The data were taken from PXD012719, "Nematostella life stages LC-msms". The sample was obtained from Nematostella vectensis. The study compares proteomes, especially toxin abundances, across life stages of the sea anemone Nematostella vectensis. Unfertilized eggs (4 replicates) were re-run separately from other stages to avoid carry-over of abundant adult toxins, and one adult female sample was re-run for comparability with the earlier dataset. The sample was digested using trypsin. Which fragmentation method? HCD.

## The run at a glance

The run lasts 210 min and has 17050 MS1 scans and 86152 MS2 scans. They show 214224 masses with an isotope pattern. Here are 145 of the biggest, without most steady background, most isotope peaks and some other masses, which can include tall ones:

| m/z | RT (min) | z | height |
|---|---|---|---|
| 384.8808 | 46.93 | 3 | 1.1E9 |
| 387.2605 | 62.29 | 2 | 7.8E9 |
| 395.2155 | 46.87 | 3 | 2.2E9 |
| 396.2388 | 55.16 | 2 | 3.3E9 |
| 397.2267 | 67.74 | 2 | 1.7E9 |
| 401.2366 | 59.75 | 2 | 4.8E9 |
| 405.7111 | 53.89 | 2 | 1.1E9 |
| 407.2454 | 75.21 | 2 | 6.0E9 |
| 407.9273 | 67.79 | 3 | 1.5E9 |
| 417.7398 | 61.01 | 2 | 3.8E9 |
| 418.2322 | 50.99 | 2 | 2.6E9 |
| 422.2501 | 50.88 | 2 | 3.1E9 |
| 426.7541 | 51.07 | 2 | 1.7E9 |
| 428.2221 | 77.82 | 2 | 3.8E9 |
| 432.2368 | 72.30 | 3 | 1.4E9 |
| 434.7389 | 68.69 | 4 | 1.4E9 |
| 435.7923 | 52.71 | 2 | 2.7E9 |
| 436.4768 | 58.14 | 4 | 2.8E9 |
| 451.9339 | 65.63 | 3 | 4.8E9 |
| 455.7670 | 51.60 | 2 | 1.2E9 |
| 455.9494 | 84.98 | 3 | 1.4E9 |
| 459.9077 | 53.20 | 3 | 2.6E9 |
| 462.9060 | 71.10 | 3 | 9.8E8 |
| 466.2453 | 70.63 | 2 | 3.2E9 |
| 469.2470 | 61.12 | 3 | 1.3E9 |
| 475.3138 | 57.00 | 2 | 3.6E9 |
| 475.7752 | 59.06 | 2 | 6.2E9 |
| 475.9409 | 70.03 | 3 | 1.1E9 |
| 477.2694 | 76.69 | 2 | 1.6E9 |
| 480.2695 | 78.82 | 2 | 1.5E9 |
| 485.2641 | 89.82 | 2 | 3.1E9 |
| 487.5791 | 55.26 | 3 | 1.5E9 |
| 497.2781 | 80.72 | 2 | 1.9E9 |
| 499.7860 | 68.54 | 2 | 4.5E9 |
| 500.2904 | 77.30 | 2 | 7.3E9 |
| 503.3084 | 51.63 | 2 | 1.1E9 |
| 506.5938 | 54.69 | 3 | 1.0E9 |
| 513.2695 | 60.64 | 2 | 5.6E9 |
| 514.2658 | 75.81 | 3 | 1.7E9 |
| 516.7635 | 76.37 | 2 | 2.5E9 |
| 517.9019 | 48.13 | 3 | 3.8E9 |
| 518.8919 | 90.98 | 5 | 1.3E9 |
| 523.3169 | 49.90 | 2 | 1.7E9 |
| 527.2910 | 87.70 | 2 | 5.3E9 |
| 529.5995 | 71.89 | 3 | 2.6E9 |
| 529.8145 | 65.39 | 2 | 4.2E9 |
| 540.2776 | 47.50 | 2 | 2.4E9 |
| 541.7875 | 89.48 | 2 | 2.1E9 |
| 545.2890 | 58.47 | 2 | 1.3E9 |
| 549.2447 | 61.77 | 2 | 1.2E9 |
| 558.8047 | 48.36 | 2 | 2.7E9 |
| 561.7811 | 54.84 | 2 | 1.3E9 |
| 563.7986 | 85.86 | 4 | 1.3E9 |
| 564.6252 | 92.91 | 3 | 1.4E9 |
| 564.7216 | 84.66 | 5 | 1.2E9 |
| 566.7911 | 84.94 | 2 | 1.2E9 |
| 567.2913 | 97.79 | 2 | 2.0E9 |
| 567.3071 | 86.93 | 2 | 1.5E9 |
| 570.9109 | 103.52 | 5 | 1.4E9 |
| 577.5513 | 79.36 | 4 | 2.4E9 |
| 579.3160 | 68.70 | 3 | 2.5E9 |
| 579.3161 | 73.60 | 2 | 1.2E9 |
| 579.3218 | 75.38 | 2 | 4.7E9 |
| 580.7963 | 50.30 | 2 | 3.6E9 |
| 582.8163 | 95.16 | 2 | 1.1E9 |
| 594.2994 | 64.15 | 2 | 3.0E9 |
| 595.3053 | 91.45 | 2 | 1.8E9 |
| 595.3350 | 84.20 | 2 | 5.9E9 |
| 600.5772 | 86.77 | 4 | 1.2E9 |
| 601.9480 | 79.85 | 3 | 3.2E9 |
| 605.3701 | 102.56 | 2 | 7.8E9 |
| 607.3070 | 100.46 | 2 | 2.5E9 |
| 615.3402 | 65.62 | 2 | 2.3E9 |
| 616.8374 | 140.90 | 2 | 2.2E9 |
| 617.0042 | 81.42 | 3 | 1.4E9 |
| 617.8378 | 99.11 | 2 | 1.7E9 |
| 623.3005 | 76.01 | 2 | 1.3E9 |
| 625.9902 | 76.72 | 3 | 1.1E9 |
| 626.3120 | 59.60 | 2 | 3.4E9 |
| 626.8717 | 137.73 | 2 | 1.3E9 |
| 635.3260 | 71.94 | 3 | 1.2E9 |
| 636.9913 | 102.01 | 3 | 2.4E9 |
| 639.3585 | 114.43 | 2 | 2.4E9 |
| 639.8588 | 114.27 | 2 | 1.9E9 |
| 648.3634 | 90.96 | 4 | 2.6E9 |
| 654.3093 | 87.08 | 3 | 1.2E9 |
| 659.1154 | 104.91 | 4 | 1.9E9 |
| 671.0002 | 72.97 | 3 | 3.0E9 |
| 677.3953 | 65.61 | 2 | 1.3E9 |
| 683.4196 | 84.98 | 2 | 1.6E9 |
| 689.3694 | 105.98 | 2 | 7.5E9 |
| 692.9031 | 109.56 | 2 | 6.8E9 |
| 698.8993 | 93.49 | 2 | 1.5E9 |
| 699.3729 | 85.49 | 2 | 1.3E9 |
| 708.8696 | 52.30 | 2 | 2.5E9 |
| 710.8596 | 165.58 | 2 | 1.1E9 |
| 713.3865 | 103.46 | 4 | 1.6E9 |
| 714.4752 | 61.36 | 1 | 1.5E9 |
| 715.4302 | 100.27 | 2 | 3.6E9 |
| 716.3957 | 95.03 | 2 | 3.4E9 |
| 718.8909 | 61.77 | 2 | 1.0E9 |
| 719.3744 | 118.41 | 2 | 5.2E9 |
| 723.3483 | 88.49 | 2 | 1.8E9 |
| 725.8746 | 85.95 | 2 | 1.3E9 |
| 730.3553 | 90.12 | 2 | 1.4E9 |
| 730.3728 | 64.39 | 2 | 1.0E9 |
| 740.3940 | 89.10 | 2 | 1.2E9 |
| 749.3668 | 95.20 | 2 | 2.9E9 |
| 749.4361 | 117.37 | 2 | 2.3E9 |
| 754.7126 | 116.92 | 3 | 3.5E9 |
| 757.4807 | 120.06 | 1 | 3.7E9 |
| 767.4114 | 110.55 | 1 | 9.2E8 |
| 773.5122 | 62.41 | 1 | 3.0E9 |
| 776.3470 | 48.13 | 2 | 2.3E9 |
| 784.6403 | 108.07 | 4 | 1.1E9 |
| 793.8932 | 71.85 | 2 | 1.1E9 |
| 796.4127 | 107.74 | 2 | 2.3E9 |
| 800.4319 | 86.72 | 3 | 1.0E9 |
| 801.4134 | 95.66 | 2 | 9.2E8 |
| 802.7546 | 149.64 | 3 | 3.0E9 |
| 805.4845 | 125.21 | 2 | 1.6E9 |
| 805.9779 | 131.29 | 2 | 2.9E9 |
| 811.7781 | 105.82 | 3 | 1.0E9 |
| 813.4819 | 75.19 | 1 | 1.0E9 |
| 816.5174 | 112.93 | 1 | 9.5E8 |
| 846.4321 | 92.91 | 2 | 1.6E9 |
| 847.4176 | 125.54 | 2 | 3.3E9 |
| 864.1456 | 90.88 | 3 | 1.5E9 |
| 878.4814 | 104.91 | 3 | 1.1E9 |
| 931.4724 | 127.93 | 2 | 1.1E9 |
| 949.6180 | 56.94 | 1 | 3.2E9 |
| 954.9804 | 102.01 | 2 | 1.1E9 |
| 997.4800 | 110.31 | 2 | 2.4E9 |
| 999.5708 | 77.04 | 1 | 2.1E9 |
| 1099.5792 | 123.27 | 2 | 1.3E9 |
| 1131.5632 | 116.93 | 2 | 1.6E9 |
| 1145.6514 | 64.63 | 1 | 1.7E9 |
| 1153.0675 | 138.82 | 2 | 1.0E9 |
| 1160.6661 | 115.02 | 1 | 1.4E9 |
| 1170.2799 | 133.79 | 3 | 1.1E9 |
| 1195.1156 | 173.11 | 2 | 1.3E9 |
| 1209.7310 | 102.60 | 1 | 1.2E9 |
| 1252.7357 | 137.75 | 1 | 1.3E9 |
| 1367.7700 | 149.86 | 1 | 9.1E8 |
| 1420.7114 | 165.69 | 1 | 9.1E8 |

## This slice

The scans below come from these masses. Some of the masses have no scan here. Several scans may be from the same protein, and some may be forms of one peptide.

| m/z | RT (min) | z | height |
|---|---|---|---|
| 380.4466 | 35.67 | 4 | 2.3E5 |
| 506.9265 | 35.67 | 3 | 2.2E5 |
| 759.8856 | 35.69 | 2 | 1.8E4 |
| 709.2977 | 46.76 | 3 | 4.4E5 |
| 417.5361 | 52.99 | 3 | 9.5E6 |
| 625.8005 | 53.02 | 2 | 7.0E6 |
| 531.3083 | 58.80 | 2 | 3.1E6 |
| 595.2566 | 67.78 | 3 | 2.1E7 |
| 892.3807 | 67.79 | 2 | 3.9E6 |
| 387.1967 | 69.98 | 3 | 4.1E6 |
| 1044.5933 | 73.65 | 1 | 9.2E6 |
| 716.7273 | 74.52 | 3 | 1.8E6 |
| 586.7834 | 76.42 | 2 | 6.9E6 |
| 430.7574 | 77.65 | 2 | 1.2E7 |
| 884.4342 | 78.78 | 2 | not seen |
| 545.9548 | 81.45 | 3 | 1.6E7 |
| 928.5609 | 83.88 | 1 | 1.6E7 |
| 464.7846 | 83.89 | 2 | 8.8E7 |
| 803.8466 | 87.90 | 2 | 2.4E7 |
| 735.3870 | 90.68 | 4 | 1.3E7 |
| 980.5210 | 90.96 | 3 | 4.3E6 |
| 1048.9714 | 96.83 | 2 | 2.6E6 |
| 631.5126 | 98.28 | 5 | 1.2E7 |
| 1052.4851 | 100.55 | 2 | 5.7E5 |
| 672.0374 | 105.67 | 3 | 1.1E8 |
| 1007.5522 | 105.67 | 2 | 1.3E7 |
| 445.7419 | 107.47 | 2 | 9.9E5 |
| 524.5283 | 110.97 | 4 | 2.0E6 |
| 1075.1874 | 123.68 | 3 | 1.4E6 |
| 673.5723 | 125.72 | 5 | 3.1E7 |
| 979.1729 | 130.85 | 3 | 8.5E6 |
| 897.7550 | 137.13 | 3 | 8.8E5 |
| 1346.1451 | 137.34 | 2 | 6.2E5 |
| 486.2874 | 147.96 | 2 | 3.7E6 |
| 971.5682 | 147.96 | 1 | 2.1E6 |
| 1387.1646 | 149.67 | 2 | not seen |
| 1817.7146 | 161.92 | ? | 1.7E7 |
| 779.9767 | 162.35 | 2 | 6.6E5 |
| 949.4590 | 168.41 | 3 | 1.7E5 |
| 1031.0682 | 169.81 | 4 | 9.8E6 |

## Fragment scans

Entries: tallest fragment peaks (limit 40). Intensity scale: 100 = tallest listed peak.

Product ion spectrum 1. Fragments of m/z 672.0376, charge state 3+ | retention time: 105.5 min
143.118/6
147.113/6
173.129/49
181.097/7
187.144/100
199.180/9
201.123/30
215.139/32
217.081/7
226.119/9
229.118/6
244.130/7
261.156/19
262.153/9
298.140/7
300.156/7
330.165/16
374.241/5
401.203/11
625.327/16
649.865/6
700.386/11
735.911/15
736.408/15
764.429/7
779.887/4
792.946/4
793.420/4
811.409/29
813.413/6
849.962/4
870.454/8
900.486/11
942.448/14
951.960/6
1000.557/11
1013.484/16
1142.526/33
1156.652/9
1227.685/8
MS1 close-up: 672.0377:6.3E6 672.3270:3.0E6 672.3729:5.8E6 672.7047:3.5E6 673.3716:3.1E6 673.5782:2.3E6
Top candidate: TLTDIATAAGVHVNYLINK (firm, 99%)
Peak annotations: 147.113 y1+ | 187.144 a2+ | 201.123 int. DI-CO | 215.139 b2+ | 217.081 int. TD | 229.118 int. DI | 244.130 y2-NH3+ | 261.156 y2+ | 300.156 int. DIA | 330.165 int. LTD | 374.241 y3+ | 401.203 int. TDIA | 649.865 y12++ | 700.386 y13++ | 735.911 y14++ | 736.408 y14++ iso1 | 764.429 y6+ | 849.962 y16++ | 900.486 y17++ | 1000.557 y8+ | 1156.652 y10+ | 1227.685 y11+

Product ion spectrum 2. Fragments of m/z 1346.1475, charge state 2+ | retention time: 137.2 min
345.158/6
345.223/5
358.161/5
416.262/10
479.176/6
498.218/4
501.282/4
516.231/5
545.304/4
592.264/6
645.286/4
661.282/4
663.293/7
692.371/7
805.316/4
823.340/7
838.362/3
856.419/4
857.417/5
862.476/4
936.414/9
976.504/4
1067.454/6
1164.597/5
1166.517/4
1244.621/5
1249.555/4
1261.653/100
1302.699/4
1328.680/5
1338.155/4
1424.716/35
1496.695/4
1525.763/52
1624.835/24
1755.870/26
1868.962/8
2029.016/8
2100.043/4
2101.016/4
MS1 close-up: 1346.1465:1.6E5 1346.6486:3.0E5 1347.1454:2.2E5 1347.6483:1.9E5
Top candidate: FSDELAC(cam)IMVTYPSTNGIFEAGIR (firm, 99%)
Peak annotations: 345.158 int. LAC(cam) | 345.223 y3+ | 358.161 int. DEL | 416.262 y4+ | 479.176 b4+ | 545.304 y5+ | 592.264 b5+ | 645.286 b6-H2O+ | 663.293 b6+ | 692.371 y6+ | 805.316 b7-H2O+ | 823.340 b7+ | 862.476 y8+ | 936.414 b8+ | 1067.454 b9+ | 1164.597 y11+ | 1166.517 b10+ | 1244.621 y12-NH3+ | 1249.555 b11-H2O+ | 1261.653 y12+ | 1424.716 y13+ | 1525.763 y14+ | 1624.835 y15+ | 1755.870 y16+ | 1868.962 y17+ | 2029.016 y18+ | 2100.043 y19+

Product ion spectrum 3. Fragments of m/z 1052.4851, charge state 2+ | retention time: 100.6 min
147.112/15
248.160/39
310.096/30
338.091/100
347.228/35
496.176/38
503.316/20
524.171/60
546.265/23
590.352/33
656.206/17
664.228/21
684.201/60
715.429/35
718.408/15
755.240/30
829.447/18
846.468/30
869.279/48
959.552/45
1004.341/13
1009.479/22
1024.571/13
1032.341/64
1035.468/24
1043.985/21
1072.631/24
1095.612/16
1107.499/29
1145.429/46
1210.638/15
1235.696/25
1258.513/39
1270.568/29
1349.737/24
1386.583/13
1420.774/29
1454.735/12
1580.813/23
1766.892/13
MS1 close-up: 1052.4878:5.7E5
Top candidate: C(pyrocam)GHWC(cam)ANYIIQQSGVVTK (fair, 70%)
Peak annotations: 147.112 y1+ | 248.160 y2+ | 310.096 a3+ | 338.091 b3+ | 347.228 y3+ | 496.176 a4+ | 503.316 y5+ | 524.171 b4+ | 590.352 y6+ | 656.206 a5+ | 684.201 b5+ | 718.408 y7+ | 755.240 b6+ | 829.447 y8-NH3+ | 846.468 y8+ | 869.279 b7+ | 959.552 y9+ | 1032.341 b8+ | 1043.985 parent-NH3++ | 1072.631 y10+ | 1145.429 b9+ | 1235.696 y11+ | 1258.513 b10+ | 1349.737 y12+ | 1386.583 b11+ | 1420.774 y13+ | 1580.813 y14+ | 1766.892 y15+

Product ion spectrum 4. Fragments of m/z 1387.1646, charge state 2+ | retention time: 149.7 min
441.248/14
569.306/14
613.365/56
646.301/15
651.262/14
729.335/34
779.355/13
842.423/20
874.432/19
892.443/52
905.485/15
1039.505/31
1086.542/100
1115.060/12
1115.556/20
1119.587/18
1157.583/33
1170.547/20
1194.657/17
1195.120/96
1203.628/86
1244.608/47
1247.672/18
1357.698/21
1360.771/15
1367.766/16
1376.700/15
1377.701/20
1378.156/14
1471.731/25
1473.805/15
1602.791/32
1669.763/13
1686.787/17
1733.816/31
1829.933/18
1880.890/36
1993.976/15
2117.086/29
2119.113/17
Top candidate: YAAETDKLFMMNLSAPFLC(cam)QFFK via the M+1 peak (firm, 99%)
Peak annotations: 441.248 y3+ | 569.306 y4+ | 646.301 int. PFLC(cam)Q | 651.262 b6+ | 729.335 y5+ | 779.355 b7+ | 842.423 y6+ | 874.432 b8-H2O+ | 892.443 b8+ | 1039.505 b9+ | 1086.542 y8+ | 1157.583 y9+ | 1170.547 b10+ | 1244.608 y10+ | 1357.698 y11+ | 1378.156 parent-NH3++ | 1471.731 y12+ | 1602.791 y13+ | 1669.763 b15-NH3+ | 1686.787 b15+ | 1733.816 y14+ | 1880.890 y15+ | 1993.976 y16+

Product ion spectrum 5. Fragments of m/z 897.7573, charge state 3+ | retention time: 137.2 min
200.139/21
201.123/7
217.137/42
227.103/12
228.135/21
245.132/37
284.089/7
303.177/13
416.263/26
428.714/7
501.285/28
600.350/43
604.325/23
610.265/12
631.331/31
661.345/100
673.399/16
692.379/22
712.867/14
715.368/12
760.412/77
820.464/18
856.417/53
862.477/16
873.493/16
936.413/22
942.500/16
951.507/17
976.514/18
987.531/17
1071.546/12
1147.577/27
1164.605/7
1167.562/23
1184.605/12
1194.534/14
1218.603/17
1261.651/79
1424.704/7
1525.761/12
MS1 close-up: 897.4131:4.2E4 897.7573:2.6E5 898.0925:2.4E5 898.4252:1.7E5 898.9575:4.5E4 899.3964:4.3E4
Same neutral mass as scan 2, at another charge and at about the same time. Shared peaks include that scan's b8+, y4+, y6+, y8+, y11+, y12+, y13+ and y14+.
Top candidate: FSDELAC(cam)IMVTYPSTNGIFEAGIR (good, 90%)
Peak annotations: 416.263 y4+ | 631.331 y12++ | 692.379 y6+ | 712.867 y13++ | 862.477 y8+ | 936.413 b8+ | 976.514 y9+ | 1147.577 y11-NH3+ | 1164.605 y11+ | 1261.651 y12+ | 1424.704 y13+ | 1525.761 y14+
Another precursor seems to contribute: EEYEKDLGMVFMAC(cam)NLVGGMIQR, charge 3, m/z 897.42; its peaks: 303.177 y2+ | 604.325 y5+ | 661.345 y6+ | 760.412 y7+ | 873.493 y8+ | 1194.534 b10+ | 1218.603 y11+

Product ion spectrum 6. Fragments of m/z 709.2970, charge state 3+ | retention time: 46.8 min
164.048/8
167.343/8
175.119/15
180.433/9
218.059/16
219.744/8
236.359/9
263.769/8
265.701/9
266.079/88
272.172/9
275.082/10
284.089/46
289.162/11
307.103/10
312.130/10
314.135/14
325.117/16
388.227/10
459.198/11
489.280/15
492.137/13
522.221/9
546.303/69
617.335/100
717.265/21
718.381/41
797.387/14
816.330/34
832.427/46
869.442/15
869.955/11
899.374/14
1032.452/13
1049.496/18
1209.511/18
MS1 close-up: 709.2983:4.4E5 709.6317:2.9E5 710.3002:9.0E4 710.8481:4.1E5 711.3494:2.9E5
Top candidate: SSHSTGC(cam)VTC(cam)GC(cam)NTAGTVNR (firm, 99%)
Peak annotations: 175.119 y1+ | 218.059 int. GC(cam) | 275.082 int. C(cam)N | 289.162 y2+ | 312.130 b3+ | 388.227 y3+ | 459.198 b9++ | 489.280 y4+ | 546.303 y5+ | 617.335 y6+ | 717.265 b7+ | 718.381 y7+ | 816.330 b8+ | 832.427 y8+ | 899.374 b9-H2O+ | 1032.452 y10-NH3+ | 1049.496 y10+ | 1209.511 y11+

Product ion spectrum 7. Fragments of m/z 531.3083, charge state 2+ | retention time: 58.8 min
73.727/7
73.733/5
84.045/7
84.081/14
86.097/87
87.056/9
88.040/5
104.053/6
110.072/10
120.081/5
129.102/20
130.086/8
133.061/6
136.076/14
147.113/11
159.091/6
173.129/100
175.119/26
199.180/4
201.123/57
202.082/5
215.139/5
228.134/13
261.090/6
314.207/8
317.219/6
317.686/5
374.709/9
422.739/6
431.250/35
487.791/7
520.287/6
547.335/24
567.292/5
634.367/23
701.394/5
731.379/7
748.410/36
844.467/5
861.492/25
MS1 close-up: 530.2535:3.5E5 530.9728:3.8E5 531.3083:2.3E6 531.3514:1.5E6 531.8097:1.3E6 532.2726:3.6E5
Top candidate: SLLNSPFKR (firm, 99%)
Peak annotations: 84.081 imm(K-NH3) | 86.097 imm(L/I) | 87.056 imm(N) | 120.081 imm(F) | 173.129 a2+ | 175.119 y1+ | 201.123 b2+ | 202.082 int. NS | 228.134 int. LN | 314.207 b3+ | 317.686 y5++ | 374.709 y6++ | 422.739 y7-NH3++ | 431.250 y7++ | 487.791 y8++ | 547.335 y4+ | 634.367 y5+ | 731.379 y6-NH3+ | 748.410 y6+ | 844.467 y7-NH3+ | 861.492 y7+

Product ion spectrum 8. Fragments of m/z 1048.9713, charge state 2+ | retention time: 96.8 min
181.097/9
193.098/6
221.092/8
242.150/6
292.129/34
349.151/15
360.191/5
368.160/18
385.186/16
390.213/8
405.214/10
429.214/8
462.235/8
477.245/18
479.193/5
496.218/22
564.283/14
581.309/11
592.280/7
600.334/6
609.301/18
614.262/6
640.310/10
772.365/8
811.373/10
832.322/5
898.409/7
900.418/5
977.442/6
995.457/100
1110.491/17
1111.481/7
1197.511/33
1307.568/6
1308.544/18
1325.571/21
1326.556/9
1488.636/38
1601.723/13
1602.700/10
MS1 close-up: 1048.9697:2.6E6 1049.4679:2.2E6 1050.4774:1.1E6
Top candidate: FGYQLYQSDPSGNYSGWK (firm, 99%)
Peak annotations: 193.098 int. GY-CO | 221.092 int. GY | 242.150 int. QL | 292.129 int. YQ | 349.151 int. GYQ | 368.160 b3+ | 390.213 y3+ | 405.214 int. YQL | 462.235 int. GYQL | 477.245 y4+ | 479.193 b4-NH3+ | 496.218 b4+ | 581.309 a5+ | 592.280 b5-NH3+ | 609.301 b5+ | 640.310 y5+ | 772.365 b6+ | 811.373 y7+ | 898.409 y8+ | 900.418 b7+ | 977.442 y9-H2O+ | 995.457 y9+ | 1110.491 y10+ | 1197.511 y11+ | 1307.568 y12-H2O+ | 1308.544 y12-NH3+ | 1325.571 y12+ | 1326.556 b12-NH3+ | 1488.636 y13+ | 1601.723 y14+

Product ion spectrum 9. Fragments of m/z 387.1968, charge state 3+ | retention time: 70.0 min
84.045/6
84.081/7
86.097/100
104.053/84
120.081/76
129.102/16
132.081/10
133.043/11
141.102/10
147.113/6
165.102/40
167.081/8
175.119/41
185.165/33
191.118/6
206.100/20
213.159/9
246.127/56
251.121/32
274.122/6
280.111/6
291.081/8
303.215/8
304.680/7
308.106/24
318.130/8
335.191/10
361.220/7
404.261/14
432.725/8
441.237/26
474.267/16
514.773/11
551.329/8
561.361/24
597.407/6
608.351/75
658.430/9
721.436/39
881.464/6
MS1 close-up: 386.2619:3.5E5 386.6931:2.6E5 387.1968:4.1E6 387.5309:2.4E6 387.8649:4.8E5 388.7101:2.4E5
Top candidate: MFC(cam)IGFTKR (firm, 99%)
Peak annotations: 84.081 imm(K-NH3) | 86.097 imm(L/I) | 104.053 imm(M) | 120.081 imm(F) | 133.043 imm(C(cam)) | 175.119 y1+ | 246.127 int. C(cam)I-CO | 251.121 a2+ | 274.122 int. C(cam)I | 280.111 int. FC(cam)-CO | 303.215 y2+ | 304.680 y5++ | 308.106 int. FC(cam) | 361.220 y6++ | 404.261 y3+ | 432.725 y7-NH3++ | 441.237 y7++ | 514.773 y8++ | 551.329 y4+ | 608.351 y5+ | 721.436 y6+ | 881.464 y7+

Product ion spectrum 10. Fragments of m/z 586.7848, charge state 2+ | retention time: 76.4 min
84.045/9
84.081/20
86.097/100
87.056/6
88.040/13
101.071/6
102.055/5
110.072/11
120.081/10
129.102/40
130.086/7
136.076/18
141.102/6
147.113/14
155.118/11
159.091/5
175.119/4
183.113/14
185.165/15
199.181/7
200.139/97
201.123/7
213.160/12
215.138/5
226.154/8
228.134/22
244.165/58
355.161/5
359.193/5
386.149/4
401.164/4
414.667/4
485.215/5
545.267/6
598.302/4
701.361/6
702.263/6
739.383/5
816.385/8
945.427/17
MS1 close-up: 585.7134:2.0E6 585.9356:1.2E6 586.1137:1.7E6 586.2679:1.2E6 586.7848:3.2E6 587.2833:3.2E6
Top candidate: NIEDGVWDPK (firm, 99%)
Peak annotations: 84.045 imm(E-H2O) | 84.081 imm(K-NH3) | 86.097 imm(L/I) | 87.056 a1+ | 88.040 imm(D) | 102.055 imm(E) | 129.102 y1-H2O+ | 130.086 y1-NH3+ | 147.113 y1+ | 159.091 imm(W) | 200.139 a2+ | 226.154 y2-H2O+ | 228.134 b2+ | 244.165 y2+ | 359.193 y3+ | 401.164 int. EDGV | 545.267 y4+ | 701.361 y6+ | 816.385 y7+ | 945.427 y8+

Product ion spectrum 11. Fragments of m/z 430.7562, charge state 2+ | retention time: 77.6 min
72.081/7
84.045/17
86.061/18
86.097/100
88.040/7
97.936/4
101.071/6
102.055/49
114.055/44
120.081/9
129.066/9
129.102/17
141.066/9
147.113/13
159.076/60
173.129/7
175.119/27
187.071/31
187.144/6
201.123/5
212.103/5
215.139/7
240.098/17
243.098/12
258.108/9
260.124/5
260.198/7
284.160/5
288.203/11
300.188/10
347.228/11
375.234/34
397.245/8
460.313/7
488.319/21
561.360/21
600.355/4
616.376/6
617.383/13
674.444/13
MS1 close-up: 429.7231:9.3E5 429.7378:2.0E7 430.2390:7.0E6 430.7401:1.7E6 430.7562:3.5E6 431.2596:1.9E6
Top candidate: DALTLSIK (firm, 99%)
Peak annotations: 86.097 imm(L/I) | 88.040 a1+ | 129.102 y1-H2O+ | 147.113 y1+ | 159.076 a2+ | 173.129 int. LS-CO | 187.071 b2+ | 187.144 int. LT-CO | 201.123 int. LS | 215.139 int. LT | 260.198 y2+ | 347.228 y3+ | 460.313 y4+ | 561.360 y5+ | 674.444 y6+

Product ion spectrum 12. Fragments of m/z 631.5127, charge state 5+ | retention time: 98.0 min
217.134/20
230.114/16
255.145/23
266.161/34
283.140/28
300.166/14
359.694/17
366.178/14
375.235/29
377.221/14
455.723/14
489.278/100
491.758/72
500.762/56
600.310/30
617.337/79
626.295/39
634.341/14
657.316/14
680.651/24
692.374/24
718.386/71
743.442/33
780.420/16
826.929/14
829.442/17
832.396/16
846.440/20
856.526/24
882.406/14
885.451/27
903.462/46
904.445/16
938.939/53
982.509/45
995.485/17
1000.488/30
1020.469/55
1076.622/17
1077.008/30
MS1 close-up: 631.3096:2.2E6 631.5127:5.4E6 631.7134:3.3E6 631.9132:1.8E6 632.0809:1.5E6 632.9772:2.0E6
Top candidate: HKPMYQEMIDKFNVDYLPGGATQNSIR via the M+1 peak (good, 90%)
Peak annotations: 230.114 int. TQ | 266.161 b2+ | 283.140 int. PGGA | 300.166 y5-H2O++ | 359.694 y6++ | 375.235 y3+ | 489.278 y4+ | 491.758 y10-H2O++ | 500.762 y10++ | 600.310 y5-NH3+ | 617.337 y5+ | 626.295 b15+++ | 657.316 b5+ | 680.651 b16+++ | 718.386 y6+ | 846.440 y8+ | 885.451 y9-H2O+ | 903.462 y9+ | 938.939 b15++ | 982.509 y10-H2O+ | 1020.469 b16++ | 1077.008 b17++

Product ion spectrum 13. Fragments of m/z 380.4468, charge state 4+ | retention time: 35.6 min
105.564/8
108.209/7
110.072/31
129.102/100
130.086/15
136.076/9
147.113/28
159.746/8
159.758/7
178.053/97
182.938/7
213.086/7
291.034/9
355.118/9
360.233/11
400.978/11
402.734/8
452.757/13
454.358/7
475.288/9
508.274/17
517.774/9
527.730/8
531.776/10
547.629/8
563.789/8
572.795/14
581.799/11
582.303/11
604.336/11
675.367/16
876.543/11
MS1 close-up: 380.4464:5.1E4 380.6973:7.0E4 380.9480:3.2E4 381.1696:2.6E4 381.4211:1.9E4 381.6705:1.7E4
Top candidate: INEEETKAEEAKK (firm, 99%)
Peak annotations: 129.102 y1-H2O+ | 130.086 y1-NH3+ | 147.113 y1+ | 452.757 y8++ | 475.288 y4+ | 508.274 y9-H2O++ | 572.795 y10-H2O++ | 581.799 y10++ | 582.303 y10++ iso1 | 604.336 y5+ | 675.367 y6+

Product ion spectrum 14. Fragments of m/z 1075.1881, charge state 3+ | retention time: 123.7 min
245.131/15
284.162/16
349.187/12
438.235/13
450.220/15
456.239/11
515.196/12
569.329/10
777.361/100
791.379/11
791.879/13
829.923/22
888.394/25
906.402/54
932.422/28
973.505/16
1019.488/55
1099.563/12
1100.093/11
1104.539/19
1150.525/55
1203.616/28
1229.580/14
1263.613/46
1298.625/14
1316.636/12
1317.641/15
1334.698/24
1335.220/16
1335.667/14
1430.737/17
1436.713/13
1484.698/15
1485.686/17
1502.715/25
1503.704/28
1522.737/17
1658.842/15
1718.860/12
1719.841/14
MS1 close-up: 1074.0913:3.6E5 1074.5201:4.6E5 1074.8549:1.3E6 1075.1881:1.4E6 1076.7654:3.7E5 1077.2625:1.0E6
Top candidate: LQDYGFHAPTVSWPVSTALMIEPTESESK via the M+3 peak (good, 90%)
Peak annotations: 245.131 int. LM | 284.162 int. PVS | 450.220 y4+ | 569.329 int. PVSTAL | 777.361 y7+ | 791.379 b14-H2O++ | 791.879 b14-NH3++ | 888.394 y8-H2O+ | 906.402 y8+ | 932.422 b8+ | 1019.488 y9+ | 1150.525 y10+ | 1229.580 b11+ | 1263.613 y11+ | 1298.625 b12-H2O+ | 1316.636 b12+ | 1317.641 y12-NH3+ | 1484.698 b13-H2O+ | 1485.686 b13-NH3+ | 1502.715 b13+ | 1522.737 y14+ | 1718.860 y16+

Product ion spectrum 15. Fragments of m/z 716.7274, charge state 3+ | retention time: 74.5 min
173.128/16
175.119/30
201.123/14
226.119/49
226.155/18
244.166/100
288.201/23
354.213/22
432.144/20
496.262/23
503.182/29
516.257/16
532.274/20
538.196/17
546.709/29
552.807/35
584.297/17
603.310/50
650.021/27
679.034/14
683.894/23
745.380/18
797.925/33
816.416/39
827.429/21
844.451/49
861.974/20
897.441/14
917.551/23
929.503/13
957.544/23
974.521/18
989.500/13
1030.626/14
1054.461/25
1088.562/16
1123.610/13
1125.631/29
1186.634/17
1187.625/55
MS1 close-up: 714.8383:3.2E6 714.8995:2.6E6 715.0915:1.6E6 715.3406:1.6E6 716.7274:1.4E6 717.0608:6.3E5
Top candidate: ISPQKPEKDPAIQLADELR (firm, 99%)
Peak annotations: 173.128 a2+ | 175.119 y1+ | 201.123 b2+ | 288.201 y2+ | 354.213 int. PQK | 532.274 y4+ | 603.310 y5+ | 650.021 y17+++ | 679.034 y18+++ | 797.925 y14++ | 827.429 y7-NH3+ | 844.451 y7+ | 861.974 y15++ | 957.544 y8+ | 974.521 y17++ | 1125.631 y10+

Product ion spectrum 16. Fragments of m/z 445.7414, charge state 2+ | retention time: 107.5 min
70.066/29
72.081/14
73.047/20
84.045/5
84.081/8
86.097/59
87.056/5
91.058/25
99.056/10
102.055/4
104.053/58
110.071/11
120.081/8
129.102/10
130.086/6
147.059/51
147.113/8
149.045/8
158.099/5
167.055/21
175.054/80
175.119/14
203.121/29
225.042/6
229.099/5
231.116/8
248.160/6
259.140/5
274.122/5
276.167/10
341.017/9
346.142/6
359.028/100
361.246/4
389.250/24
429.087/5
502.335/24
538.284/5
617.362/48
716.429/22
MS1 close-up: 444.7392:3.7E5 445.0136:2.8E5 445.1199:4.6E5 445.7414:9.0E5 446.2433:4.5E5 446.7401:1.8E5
Top candidate: (carb)-MVDIITR (good, 90%)
Peak annotations: 72.081 imm(V) | 86.097 imm(L/I) | 104.053 imm(M) | 147.059 a1+ | 175.054 b1+ | 175.119 y1+ | 259.140 y2-NH3+ | 274.122 b2+ | 276.167 y2+ | 389.250 y3+ | 502.335 y4+ | 617.362 y5+ | 716.429 y6+

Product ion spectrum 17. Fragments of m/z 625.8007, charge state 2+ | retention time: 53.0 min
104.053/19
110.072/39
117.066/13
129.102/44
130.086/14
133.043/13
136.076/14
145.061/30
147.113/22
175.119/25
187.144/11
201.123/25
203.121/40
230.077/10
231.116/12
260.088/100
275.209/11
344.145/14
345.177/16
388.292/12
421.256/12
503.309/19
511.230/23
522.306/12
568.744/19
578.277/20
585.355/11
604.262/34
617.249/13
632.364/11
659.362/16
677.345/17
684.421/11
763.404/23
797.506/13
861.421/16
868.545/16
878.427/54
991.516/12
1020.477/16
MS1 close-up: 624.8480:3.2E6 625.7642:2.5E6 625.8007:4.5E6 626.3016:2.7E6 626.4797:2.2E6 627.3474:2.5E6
Top candidate: SGDIDMEDLKK (firm, 99%)
Peak annotations: 104.053 imm(M) | 117.066 a2+ | 129.102 y1-H2O+ | 130.086 y1-NH3+ | 145.061 b2+ | 147.113 y1+ | 260.088 b3+ | 275.209 y2+ | 344.145 int. DID | 388.292 y3+ | 632.364 y5+ | 763.404 y6+ | 878.427 y7+ | 991.516 y8+

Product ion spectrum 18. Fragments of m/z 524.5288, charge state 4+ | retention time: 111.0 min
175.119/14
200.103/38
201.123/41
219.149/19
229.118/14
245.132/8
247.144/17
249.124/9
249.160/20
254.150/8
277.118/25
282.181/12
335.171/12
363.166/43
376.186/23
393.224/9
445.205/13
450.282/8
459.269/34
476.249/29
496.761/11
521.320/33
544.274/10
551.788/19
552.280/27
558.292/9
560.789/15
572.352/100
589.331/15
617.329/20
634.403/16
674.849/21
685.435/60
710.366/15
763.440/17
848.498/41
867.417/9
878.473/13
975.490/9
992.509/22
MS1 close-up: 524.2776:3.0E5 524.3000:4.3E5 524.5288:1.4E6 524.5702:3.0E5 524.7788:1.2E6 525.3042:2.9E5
Top candidate: VFEVSLADLQNDEIAFRK via the M+1 peak (firm, 99%)
Peak annotations: 219.149 a2+ | 247.144 b2+ | 376.186 b3+ | 450.282 y3+ | 496.761 y8++ | 521.320 y4+ | 544.274 b5-H2O+ | 551.788 y9-H2O++ | 552.280 y9-NH3++ | 560.789 y9++ | 617.329 y10++ | 634.403 y5+ | 674.849 y11++ | 710.366 y12++ | 763.440 y6+ | 878.473 y7+ | 975.490 y8-NH3+ | 992.509 y8+

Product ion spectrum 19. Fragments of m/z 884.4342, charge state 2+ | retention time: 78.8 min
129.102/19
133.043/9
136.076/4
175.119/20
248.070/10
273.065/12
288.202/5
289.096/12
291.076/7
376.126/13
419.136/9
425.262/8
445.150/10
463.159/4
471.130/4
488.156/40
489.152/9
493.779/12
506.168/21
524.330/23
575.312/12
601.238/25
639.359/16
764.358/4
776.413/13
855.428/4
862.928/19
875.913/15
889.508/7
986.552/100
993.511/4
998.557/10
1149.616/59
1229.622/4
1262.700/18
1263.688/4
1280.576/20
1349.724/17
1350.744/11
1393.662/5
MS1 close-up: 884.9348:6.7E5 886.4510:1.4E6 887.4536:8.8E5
Top candidate: (carb)-SC(cam)QSIYPLHDVHIR (good, 90%)
Peak annotations: 133.043 imm(C(cam)) | 136.076 imm(Y) | 175.119 y1+ | 273.065 b2-H2O+ | 288.202 y2+ | 289.096 int. C(cam)Q | 291.076 b2+ | 376.126 int. C(cam)QS | 419.136 b3+ | 425.262 y3+ | 488.156 b4-H2O+ | 493.779 y8++ | 506.168 b4+ | 524.330 y4+ | 575.312 y9++ | 601.238 b5-H2O+ | 639.359 y5+ | 776.413 y6+ | 875.913 parent-NH3++ | 889.508 y7+ | 986.552 y8+ | 1149.616 y9+ | 1262.700 y10+ | 1349.724 y11+

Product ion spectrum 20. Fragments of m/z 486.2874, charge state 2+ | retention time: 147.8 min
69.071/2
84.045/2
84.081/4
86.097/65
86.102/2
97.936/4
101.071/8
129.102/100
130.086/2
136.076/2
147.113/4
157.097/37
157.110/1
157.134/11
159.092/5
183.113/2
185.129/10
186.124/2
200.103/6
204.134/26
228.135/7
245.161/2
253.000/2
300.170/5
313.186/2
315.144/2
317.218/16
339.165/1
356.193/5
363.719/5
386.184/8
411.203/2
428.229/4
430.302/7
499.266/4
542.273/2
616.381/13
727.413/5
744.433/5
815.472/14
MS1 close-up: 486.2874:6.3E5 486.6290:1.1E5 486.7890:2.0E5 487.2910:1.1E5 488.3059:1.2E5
Top candidate: (carb)-IAQWLLGK (good, 90%)
Peak annotations: 84.045 imm(Q-NH3) | 84.081 imm(K-NH3) | 86.097 imm(L/I) | 101.071 imm(Q) | 129.102 a1+ | 130.086 y1-NH3+ | 147.113 y1+ | 157.097 b1+ | 159.092 imm(W) | 186.124 y2-H2O+ | 200.103 int. AQ | 204.134 y2+ | 228.135 b2+ | 300.170 int. WL | 315.144 int. QW | 317.218 y3+ | 339.165 b3-NH3+ | 356.193 b3+ | 386.184 int. AQW | 428.229 int. QWL | 430.302 y4+ | 499.266 int. AQWL | 542.273 b4+ | 616.381 y5+ | 727.413 y6-NH3+ | 744.433 y6+ | 815.472 y7+

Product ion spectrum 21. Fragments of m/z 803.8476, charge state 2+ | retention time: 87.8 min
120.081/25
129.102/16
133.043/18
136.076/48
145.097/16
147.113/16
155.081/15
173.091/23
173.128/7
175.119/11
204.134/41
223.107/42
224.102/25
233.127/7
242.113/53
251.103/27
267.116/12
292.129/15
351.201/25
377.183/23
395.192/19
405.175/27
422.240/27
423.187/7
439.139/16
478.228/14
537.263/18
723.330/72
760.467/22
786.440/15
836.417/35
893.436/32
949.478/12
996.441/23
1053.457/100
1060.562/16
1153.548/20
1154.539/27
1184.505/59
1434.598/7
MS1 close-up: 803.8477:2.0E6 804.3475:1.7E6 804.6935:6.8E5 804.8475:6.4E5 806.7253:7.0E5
Top candidate: ATSYMGC(cam)IGEDAFGK (firm, 99%)
Peak annotations: 120.081 imm(F) | 129.102 y1-H2O+ | 133.043 imm(C(cam)) | 136.076 imm(Y) | 145.097 a2+ | 147.113 y1+ | 155.081 b2-H2O+ | 173.091 b2+ | 204.134 y2+ | 223.107 int. SY-CO | 242.113 b3-H2O+ | 251.103 int. SY | 351.201 y3+ | 395.192 a4+ | 405.175 b4-H2O+ | 422.240 y4+ | 423.187 b4+ | 537.263 y5+ | 723.330 y7+ | 836.417 y8+ | 996.441 y9+ | 1053.457 y10+ | 1184.505 y11+ | 1434.598 y13+

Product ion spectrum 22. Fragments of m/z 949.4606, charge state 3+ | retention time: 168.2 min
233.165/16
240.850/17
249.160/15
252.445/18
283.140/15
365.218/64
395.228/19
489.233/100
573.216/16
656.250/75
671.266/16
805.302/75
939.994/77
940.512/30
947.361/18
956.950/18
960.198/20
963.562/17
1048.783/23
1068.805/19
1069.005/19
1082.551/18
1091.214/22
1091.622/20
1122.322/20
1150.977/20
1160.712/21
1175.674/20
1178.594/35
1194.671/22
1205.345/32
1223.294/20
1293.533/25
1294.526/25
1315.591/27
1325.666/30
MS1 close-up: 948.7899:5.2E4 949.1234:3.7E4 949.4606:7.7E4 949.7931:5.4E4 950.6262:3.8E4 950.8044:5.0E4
Top candidate: EPMMNAMPYIDILFGNETEALVFAK via the M+2 peak (tentative, 60%)
Peak annotations: 365.218 y3+ | 489.233 int. PYID | 656.250 b6-H2O+ | 805.302 b7+ | 1178.594 y11+ | 1293.533 b11+ | 1294.526 b11+ iso1 | 1325.666 y12+

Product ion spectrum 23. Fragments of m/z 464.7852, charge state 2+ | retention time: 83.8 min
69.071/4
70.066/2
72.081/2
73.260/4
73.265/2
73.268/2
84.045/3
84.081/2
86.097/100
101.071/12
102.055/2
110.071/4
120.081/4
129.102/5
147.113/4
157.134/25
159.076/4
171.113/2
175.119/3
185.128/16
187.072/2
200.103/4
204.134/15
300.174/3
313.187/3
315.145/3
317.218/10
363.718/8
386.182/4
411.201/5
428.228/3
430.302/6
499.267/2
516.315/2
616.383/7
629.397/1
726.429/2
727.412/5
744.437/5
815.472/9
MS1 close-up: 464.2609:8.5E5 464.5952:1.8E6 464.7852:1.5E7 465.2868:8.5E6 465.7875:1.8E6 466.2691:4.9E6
Against scan 20, this peptide measures about 43.00 Da lighter. The peaks in common include that scan's y1+, y2+, y3+, y4+, y5+, y6+ and y7+. Moved by the same mass: that scan's b2+ to 185.128, b3+ to 313.187, b4+ to 499.267.
Top candidate: IAQWLLGK (firm, 99%)
Peak annotations: 84.045 imm(Q-NH3) | 84.081 imm(K-NH3) | 86.097 imm(L/I) | 101.071 imm(Q) | 129.102 y1-H2O+ | 147.113 y1+ | 157.134 a2+ | 171.113 int. LG | 185.128 b2+ | 200.103 int. AQ | 204.134 y2+ | 313.187 b3+ | 315.145 int. QW | 317.218 y3+ | 386.182 int. AQW | 428.228 int. QWL | 430.302 y4+ | 499.267 b4+ | 616.383 y5+ | 727.412 y6-NH3+ | 744.437 y6+ | 815.472 y7+

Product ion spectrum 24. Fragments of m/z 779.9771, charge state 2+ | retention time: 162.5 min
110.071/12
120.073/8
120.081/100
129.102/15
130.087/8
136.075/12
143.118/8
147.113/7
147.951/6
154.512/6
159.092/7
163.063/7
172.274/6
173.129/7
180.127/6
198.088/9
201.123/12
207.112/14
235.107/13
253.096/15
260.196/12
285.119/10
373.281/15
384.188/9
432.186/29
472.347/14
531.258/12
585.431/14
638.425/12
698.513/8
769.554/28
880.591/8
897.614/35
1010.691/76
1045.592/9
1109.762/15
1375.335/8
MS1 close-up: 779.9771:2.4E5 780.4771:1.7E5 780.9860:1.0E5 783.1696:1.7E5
Top candidate: FSNTVLQALLVLLK (good, 90%)
Peak annotations: 120.081 imm(F) | 129.102 y1-H2O+ | 130.087 y1-NH3+ | 147.113 y1+ | 173.129 int. TV-CO | 201.123 int. TV | 207.112 a2+ | 235.107 b2+ | 260.196 y2+ | 373.281 y3+ | 432.186 b4-H2O+ | 472.347 y4+ | 531.258 b5-H2O+ | 585.431 y5+ | 698.513 y6+ | 769.554 y7+ | 880.591 y8-NH3+ | 897.614 y8+ | 1010.691 y9+ | 1109.762 y10+

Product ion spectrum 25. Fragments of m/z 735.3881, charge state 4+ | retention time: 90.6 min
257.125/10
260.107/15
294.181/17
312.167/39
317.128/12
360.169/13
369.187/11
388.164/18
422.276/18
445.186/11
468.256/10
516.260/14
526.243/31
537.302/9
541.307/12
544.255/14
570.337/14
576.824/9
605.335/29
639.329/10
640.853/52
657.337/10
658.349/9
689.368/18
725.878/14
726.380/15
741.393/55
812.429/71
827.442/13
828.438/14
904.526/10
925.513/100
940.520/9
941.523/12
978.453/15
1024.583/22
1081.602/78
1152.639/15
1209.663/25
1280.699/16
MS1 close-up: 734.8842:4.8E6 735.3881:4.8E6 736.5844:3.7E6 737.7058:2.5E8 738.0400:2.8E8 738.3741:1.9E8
Top candidate: unknown

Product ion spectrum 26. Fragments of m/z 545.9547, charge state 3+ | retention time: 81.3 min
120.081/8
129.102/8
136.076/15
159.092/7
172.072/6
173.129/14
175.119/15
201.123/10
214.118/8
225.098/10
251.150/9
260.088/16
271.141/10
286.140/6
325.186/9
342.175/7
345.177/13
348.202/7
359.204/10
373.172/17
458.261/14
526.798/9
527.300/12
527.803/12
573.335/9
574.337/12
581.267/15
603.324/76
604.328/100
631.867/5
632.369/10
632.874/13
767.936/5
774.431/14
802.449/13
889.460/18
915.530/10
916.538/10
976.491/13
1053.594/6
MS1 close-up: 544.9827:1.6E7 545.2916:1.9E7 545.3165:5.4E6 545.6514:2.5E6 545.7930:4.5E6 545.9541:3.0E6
Top candidate: SHLDQPENWALVVK (tentative, 60%)
Peak annotations: 129.102 y1-H2O+ | 159.092 imm(W) | 173.129 y3++ | 225.098 b2+ | 581.267 b5+

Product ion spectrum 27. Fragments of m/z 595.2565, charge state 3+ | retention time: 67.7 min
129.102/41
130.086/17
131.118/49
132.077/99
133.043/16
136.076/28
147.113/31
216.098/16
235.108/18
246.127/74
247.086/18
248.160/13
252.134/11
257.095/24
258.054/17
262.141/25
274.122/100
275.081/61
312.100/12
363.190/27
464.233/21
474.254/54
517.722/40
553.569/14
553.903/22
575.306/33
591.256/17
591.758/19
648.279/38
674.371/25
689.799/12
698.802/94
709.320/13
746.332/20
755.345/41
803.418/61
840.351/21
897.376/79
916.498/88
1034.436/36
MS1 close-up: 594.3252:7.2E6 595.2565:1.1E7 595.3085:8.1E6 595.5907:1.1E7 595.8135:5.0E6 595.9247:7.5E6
Top candidate: NC(cam)LTNFHGMNMTTDK (firm, 99%)
Peak annotations: 129.102 y1-H2O+ | 130.086 y1-NH3+ | 133.043 imm(C(cam)) | 147.113 y1+ | 216.098 int. TN | 246.127 int. C(cam)L-CO | 247.086 a2+ | 258.054 b2-NH3+ | 262.141 y2+ | 274.122 int. C(cam)L | 275.081 b2+ | 363.190 y3+ | 464.233 y4+ | 517.722 y9++ | 591.256 y10++ | 591.758 y10++ iso1 | 648.279 y11++ | 689.799 y12-H2O++ | 698.802 y12++ | 709.320 y6+ | 746.332 y13-H2O++ | 755.345 y13++ | 840.351 y7+ | 897.376 y8+ | 1034.436 y9+

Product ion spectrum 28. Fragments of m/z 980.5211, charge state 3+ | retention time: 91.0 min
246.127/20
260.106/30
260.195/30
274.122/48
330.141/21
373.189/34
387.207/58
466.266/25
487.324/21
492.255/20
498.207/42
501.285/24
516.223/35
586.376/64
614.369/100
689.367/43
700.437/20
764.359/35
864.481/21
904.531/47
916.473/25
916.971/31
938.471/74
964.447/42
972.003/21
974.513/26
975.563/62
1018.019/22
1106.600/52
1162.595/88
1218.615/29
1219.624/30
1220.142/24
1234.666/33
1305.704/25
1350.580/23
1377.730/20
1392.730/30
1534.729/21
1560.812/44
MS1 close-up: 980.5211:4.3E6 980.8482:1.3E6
Top candidate: KVC(cam)LIPVSAHGTNPASAQMAGFNVQVIK via the M+2 peak (good, 90%)
Peak annotations: 246.127 int. C(cam)L-CO | 260.106 int. VC(cam) | 260.195 y2+ | 274.122 int. C(cam)L | 373.189 int. VC(cam)L | 387.207 int. C(cam)LI | 487.324 y4+ | 492.255 int. PVSAH | 501.285 b4+ | 586.376 a5+ | 614.369 b5+ | 689.367 b13++ | 700.437 y6+ | 904.531 y8+ | 916.473 b18++ | 916.971 y18++ | 975.563 y9+ | 1106.600 y10+ | 1162.595 y23++ | 1234.666 y11+ | 1305.704 y12+ | 1377.730 b13+ | 1392.730 y13+ | 1560.812 y15+

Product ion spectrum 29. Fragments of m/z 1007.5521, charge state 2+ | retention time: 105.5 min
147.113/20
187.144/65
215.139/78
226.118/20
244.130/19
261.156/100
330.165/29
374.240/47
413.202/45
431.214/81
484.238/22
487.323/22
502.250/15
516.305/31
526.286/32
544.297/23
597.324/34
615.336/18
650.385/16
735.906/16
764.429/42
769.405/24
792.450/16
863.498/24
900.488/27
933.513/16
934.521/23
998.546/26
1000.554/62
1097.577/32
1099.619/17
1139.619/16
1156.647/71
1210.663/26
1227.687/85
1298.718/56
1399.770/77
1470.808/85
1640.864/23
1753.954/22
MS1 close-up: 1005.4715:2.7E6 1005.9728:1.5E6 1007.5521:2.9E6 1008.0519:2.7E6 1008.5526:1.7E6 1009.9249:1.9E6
The same neutral mass as scan 1, in a different charge state and at about the same time. The peaks in common include that scan's y2+, y3+, y6+, y8+, y10+, y11+, y14++ and y17++.
Top candidate: TLTDIATAAGVHVNYLINK (firm, 99%)
Peak annotations: 147.113 y1+ | 187.144 a2+ | 215.139 b2+ | 244.130 y2-NH3+ | 261.156 y2+ | 330.165 int. LTD | 374.240 y3+ | 413.202 b4-H2O+ | 431.214 b4+ | 487.323 y4+ | 516.305 a5+ | 526.286 b5-H2O+ | 544.297 b5+ | 597.324 b6-H2O+ | 615.336 b6+ | 650.385 y5+ | 735.906 y14++ | 764.429 y6+ | 769.405 b8-H2O+ | 792.450 y15++ | 863.498 y7+ | 900.488 y17++ | 998.546 parent-H2O++ | 1000.554 y8+ | 1099.619 y9+ | 1139.619 y10-NH3+ | 1156.647 y10+ | 1210.663 y11-NH3+ | 1227.687 y11+ | 1298.718 y12+ | 1399.770 y13+ | 1470.808 y14+ | 1640.864 b16+ | 1753.954 b17+

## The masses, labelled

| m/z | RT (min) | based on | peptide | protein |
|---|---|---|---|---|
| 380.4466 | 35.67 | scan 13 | INEEETKAEEAKK | Proteasome subunit alpha type-4 (A7T700) |
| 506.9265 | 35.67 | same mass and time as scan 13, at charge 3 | INEEETKAEEAKK | Proteasome subunit alpha type-4 (A7T700) |
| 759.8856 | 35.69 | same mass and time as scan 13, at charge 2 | INEEETKAEEAKK | Proteasome subunit alpha type-4 (A7T700) |
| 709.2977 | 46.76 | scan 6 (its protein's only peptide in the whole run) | SSHSTGC(cam)VTC(cam)GC(cam)NTAGTVNR | Usherin (A7RNY3) (rests on one peptide) |
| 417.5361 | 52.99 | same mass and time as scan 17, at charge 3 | SGDIDMEDLKK | glycine dehydrogenase (aminomethyl-transferring) (A7SR35) |
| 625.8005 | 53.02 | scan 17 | SGDIDMEDLKK | glycine dehydrogenase (aminomethyl-transferring) (A7SR35) |
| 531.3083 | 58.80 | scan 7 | SLLNSPFKR | glycine dehydrogenase (aminomethyl-transferring) (A7SR35) |
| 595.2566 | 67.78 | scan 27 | NC(cam)LTNFHGMNMTTDK | v1g242621 |
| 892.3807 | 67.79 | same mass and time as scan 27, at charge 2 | NC(cam)LTNFHGMNMTTDK | v1g242621 |
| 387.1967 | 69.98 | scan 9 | MFC(cam)IGFTKR | v1g242621 |
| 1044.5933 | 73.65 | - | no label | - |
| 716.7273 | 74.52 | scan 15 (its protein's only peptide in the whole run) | ISPQKPEKDPAIQLADELR | Uncharacterized protein (A7SEB7) (rests on one peptide) |
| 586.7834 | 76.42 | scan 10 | NIEDGVWDPK | glycine dehydrogenase (aminomethyl-transferring) (A7SR35) |
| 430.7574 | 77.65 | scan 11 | DALTLSIK | Proteasome subunit alpha type-4 (A7T700) |
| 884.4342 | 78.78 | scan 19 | (carb)-SC(cam)QSIYPLHDVHIR | v1g242621 |
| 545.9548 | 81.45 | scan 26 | SHLDQPENWALVVK (uncertain) | Adenosine kinase (A7RXR7), if the peptide is right |
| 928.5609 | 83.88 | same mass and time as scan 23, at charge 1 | IAQWLLGK | Adenosine kinase (A7RXR7) |
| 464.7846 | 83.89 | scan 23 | IAQWLLGK | Adenosine kinase (A7RXR7) |
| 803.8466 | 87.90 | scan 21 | ATSYMGC(cam)IGEDAFGK | Adenosine kinase (A7RXR7) |
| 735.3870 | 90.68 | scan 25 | no label | - |
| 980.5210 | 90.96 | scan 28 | KVC(cam)LIPVSAHGTNPASAQMAGFNVQVIK via the M+2 peak | a variant or close relative of glycine dehydrogenase (aminomethyl-transferring) (A7SR35) |
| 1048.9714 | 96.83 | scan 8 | FGYQLYQSDPSGNYSGWK | Proteasome subunit alpha type-4 (A7T700) |
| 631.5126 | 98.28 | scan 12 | HKPMYQEMIDKFNVDYLPGGATQNSIR via the M+1 peak | Adenosine kinase (A7RXR7) |
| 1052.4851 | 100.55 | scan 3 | C(pyrocam)GHWC(cam)ANYIIQQSGVVTK (uncertain) | Adenosine kinase (A7RXR7), if the peptide is right |
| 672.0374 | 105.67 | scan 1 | TLTDIATAAGVHVNYLINK | Adenosine kinase (A7RXR7) |
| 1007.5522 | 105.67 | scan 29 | TLTDIATAAGVHVNYLINK | Adenosine kinase (A7RXR7) |
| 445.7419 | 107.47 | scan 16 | (carb)-MVDIITR | v1g242621 |
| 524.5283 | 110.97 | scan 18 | VFEVSLADLQNDEIAFRK via the M+1 peak | v1g242621 |
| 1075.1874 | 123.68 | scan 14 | LQDYGFHAPTVSWPVSTALMIEPTESESK via the M+3 peak | glycine dehydrogenase (aminomethyl-transferring) (A7SR35) |
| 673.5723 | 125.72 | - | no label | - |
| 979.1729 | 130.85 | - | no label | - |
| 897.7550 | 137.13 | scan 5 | FSDELAC(cam)IMVTYPSTNGIFEAGIR | glycine dehydrogenase (aminomethyl-transferring) (A7SR35) |
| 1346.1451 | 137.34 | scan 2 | FSDELAC(cam)IMVTYPSTNGIFEAGIR | glycine dehydrogenase (aminomethyl-transferring) (A7SR35) |
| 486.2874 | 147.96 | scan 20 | (carb)-IAQWLLGK | Adenosine kinase (A7RXR7) |
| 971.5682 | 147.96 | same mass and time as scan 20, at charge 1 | (carb)-IAQWLLGK | Adenosine kinase (A7RXR7) |
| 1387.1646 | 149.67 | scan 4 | YAAETDKLFMMNLSAPFLC(cam)QFFK via the M+1 peak | Adenosine kinase (A7RXR7) |
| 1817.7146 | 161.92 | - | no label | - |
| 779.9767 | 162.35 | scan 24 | FSNTVLQALLVLLK | Vesicle-fusing ATPase (A7SJ74) |
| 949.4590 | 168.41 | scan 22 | EPMMNAMPYIDILFGNETEALVFAK via the M+2 peak (uncertain) | Adenosine kinase (A7RXR7), if the peptide is right |
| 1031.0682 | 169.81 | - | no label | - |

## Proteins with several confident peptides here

- Scans 1, 4, 12, 20, 21, 23 and 29: 5 peptides of Adenosine kinase (NEMVEDRAFT_v1g163941, A7RXR7). These scans cover residues 53-87, 91-124 and 192-214 of its 352 residues. Scans 3, 22 and 26 may belong here too.
- Scans 2, 5, 7, 10, 14, 17 and 28: 6 peptides of glycine dehydrogenase (aminomethyl-transferring) (NEMVEDRAFT_v1g173380, A7SR35) or of its close relatives.
- Scans 8, 11 and 13: 3 peptides of Proteasome subunit alpha type-4 (NEMVEDRAFT_v1g148426, A7T700). These scans cover residues 39-56, 84-91 and 135-147 of its 153 residues.
- Scans 9, 16, 18, 19 and 27: 5 peptides of Small ribosomal subunit protein eS1 (v1g242621, A7S3J7). These scans cover residues 65-82, 94-108, 136-144, 167-173 and 199-212 of its 263 residues.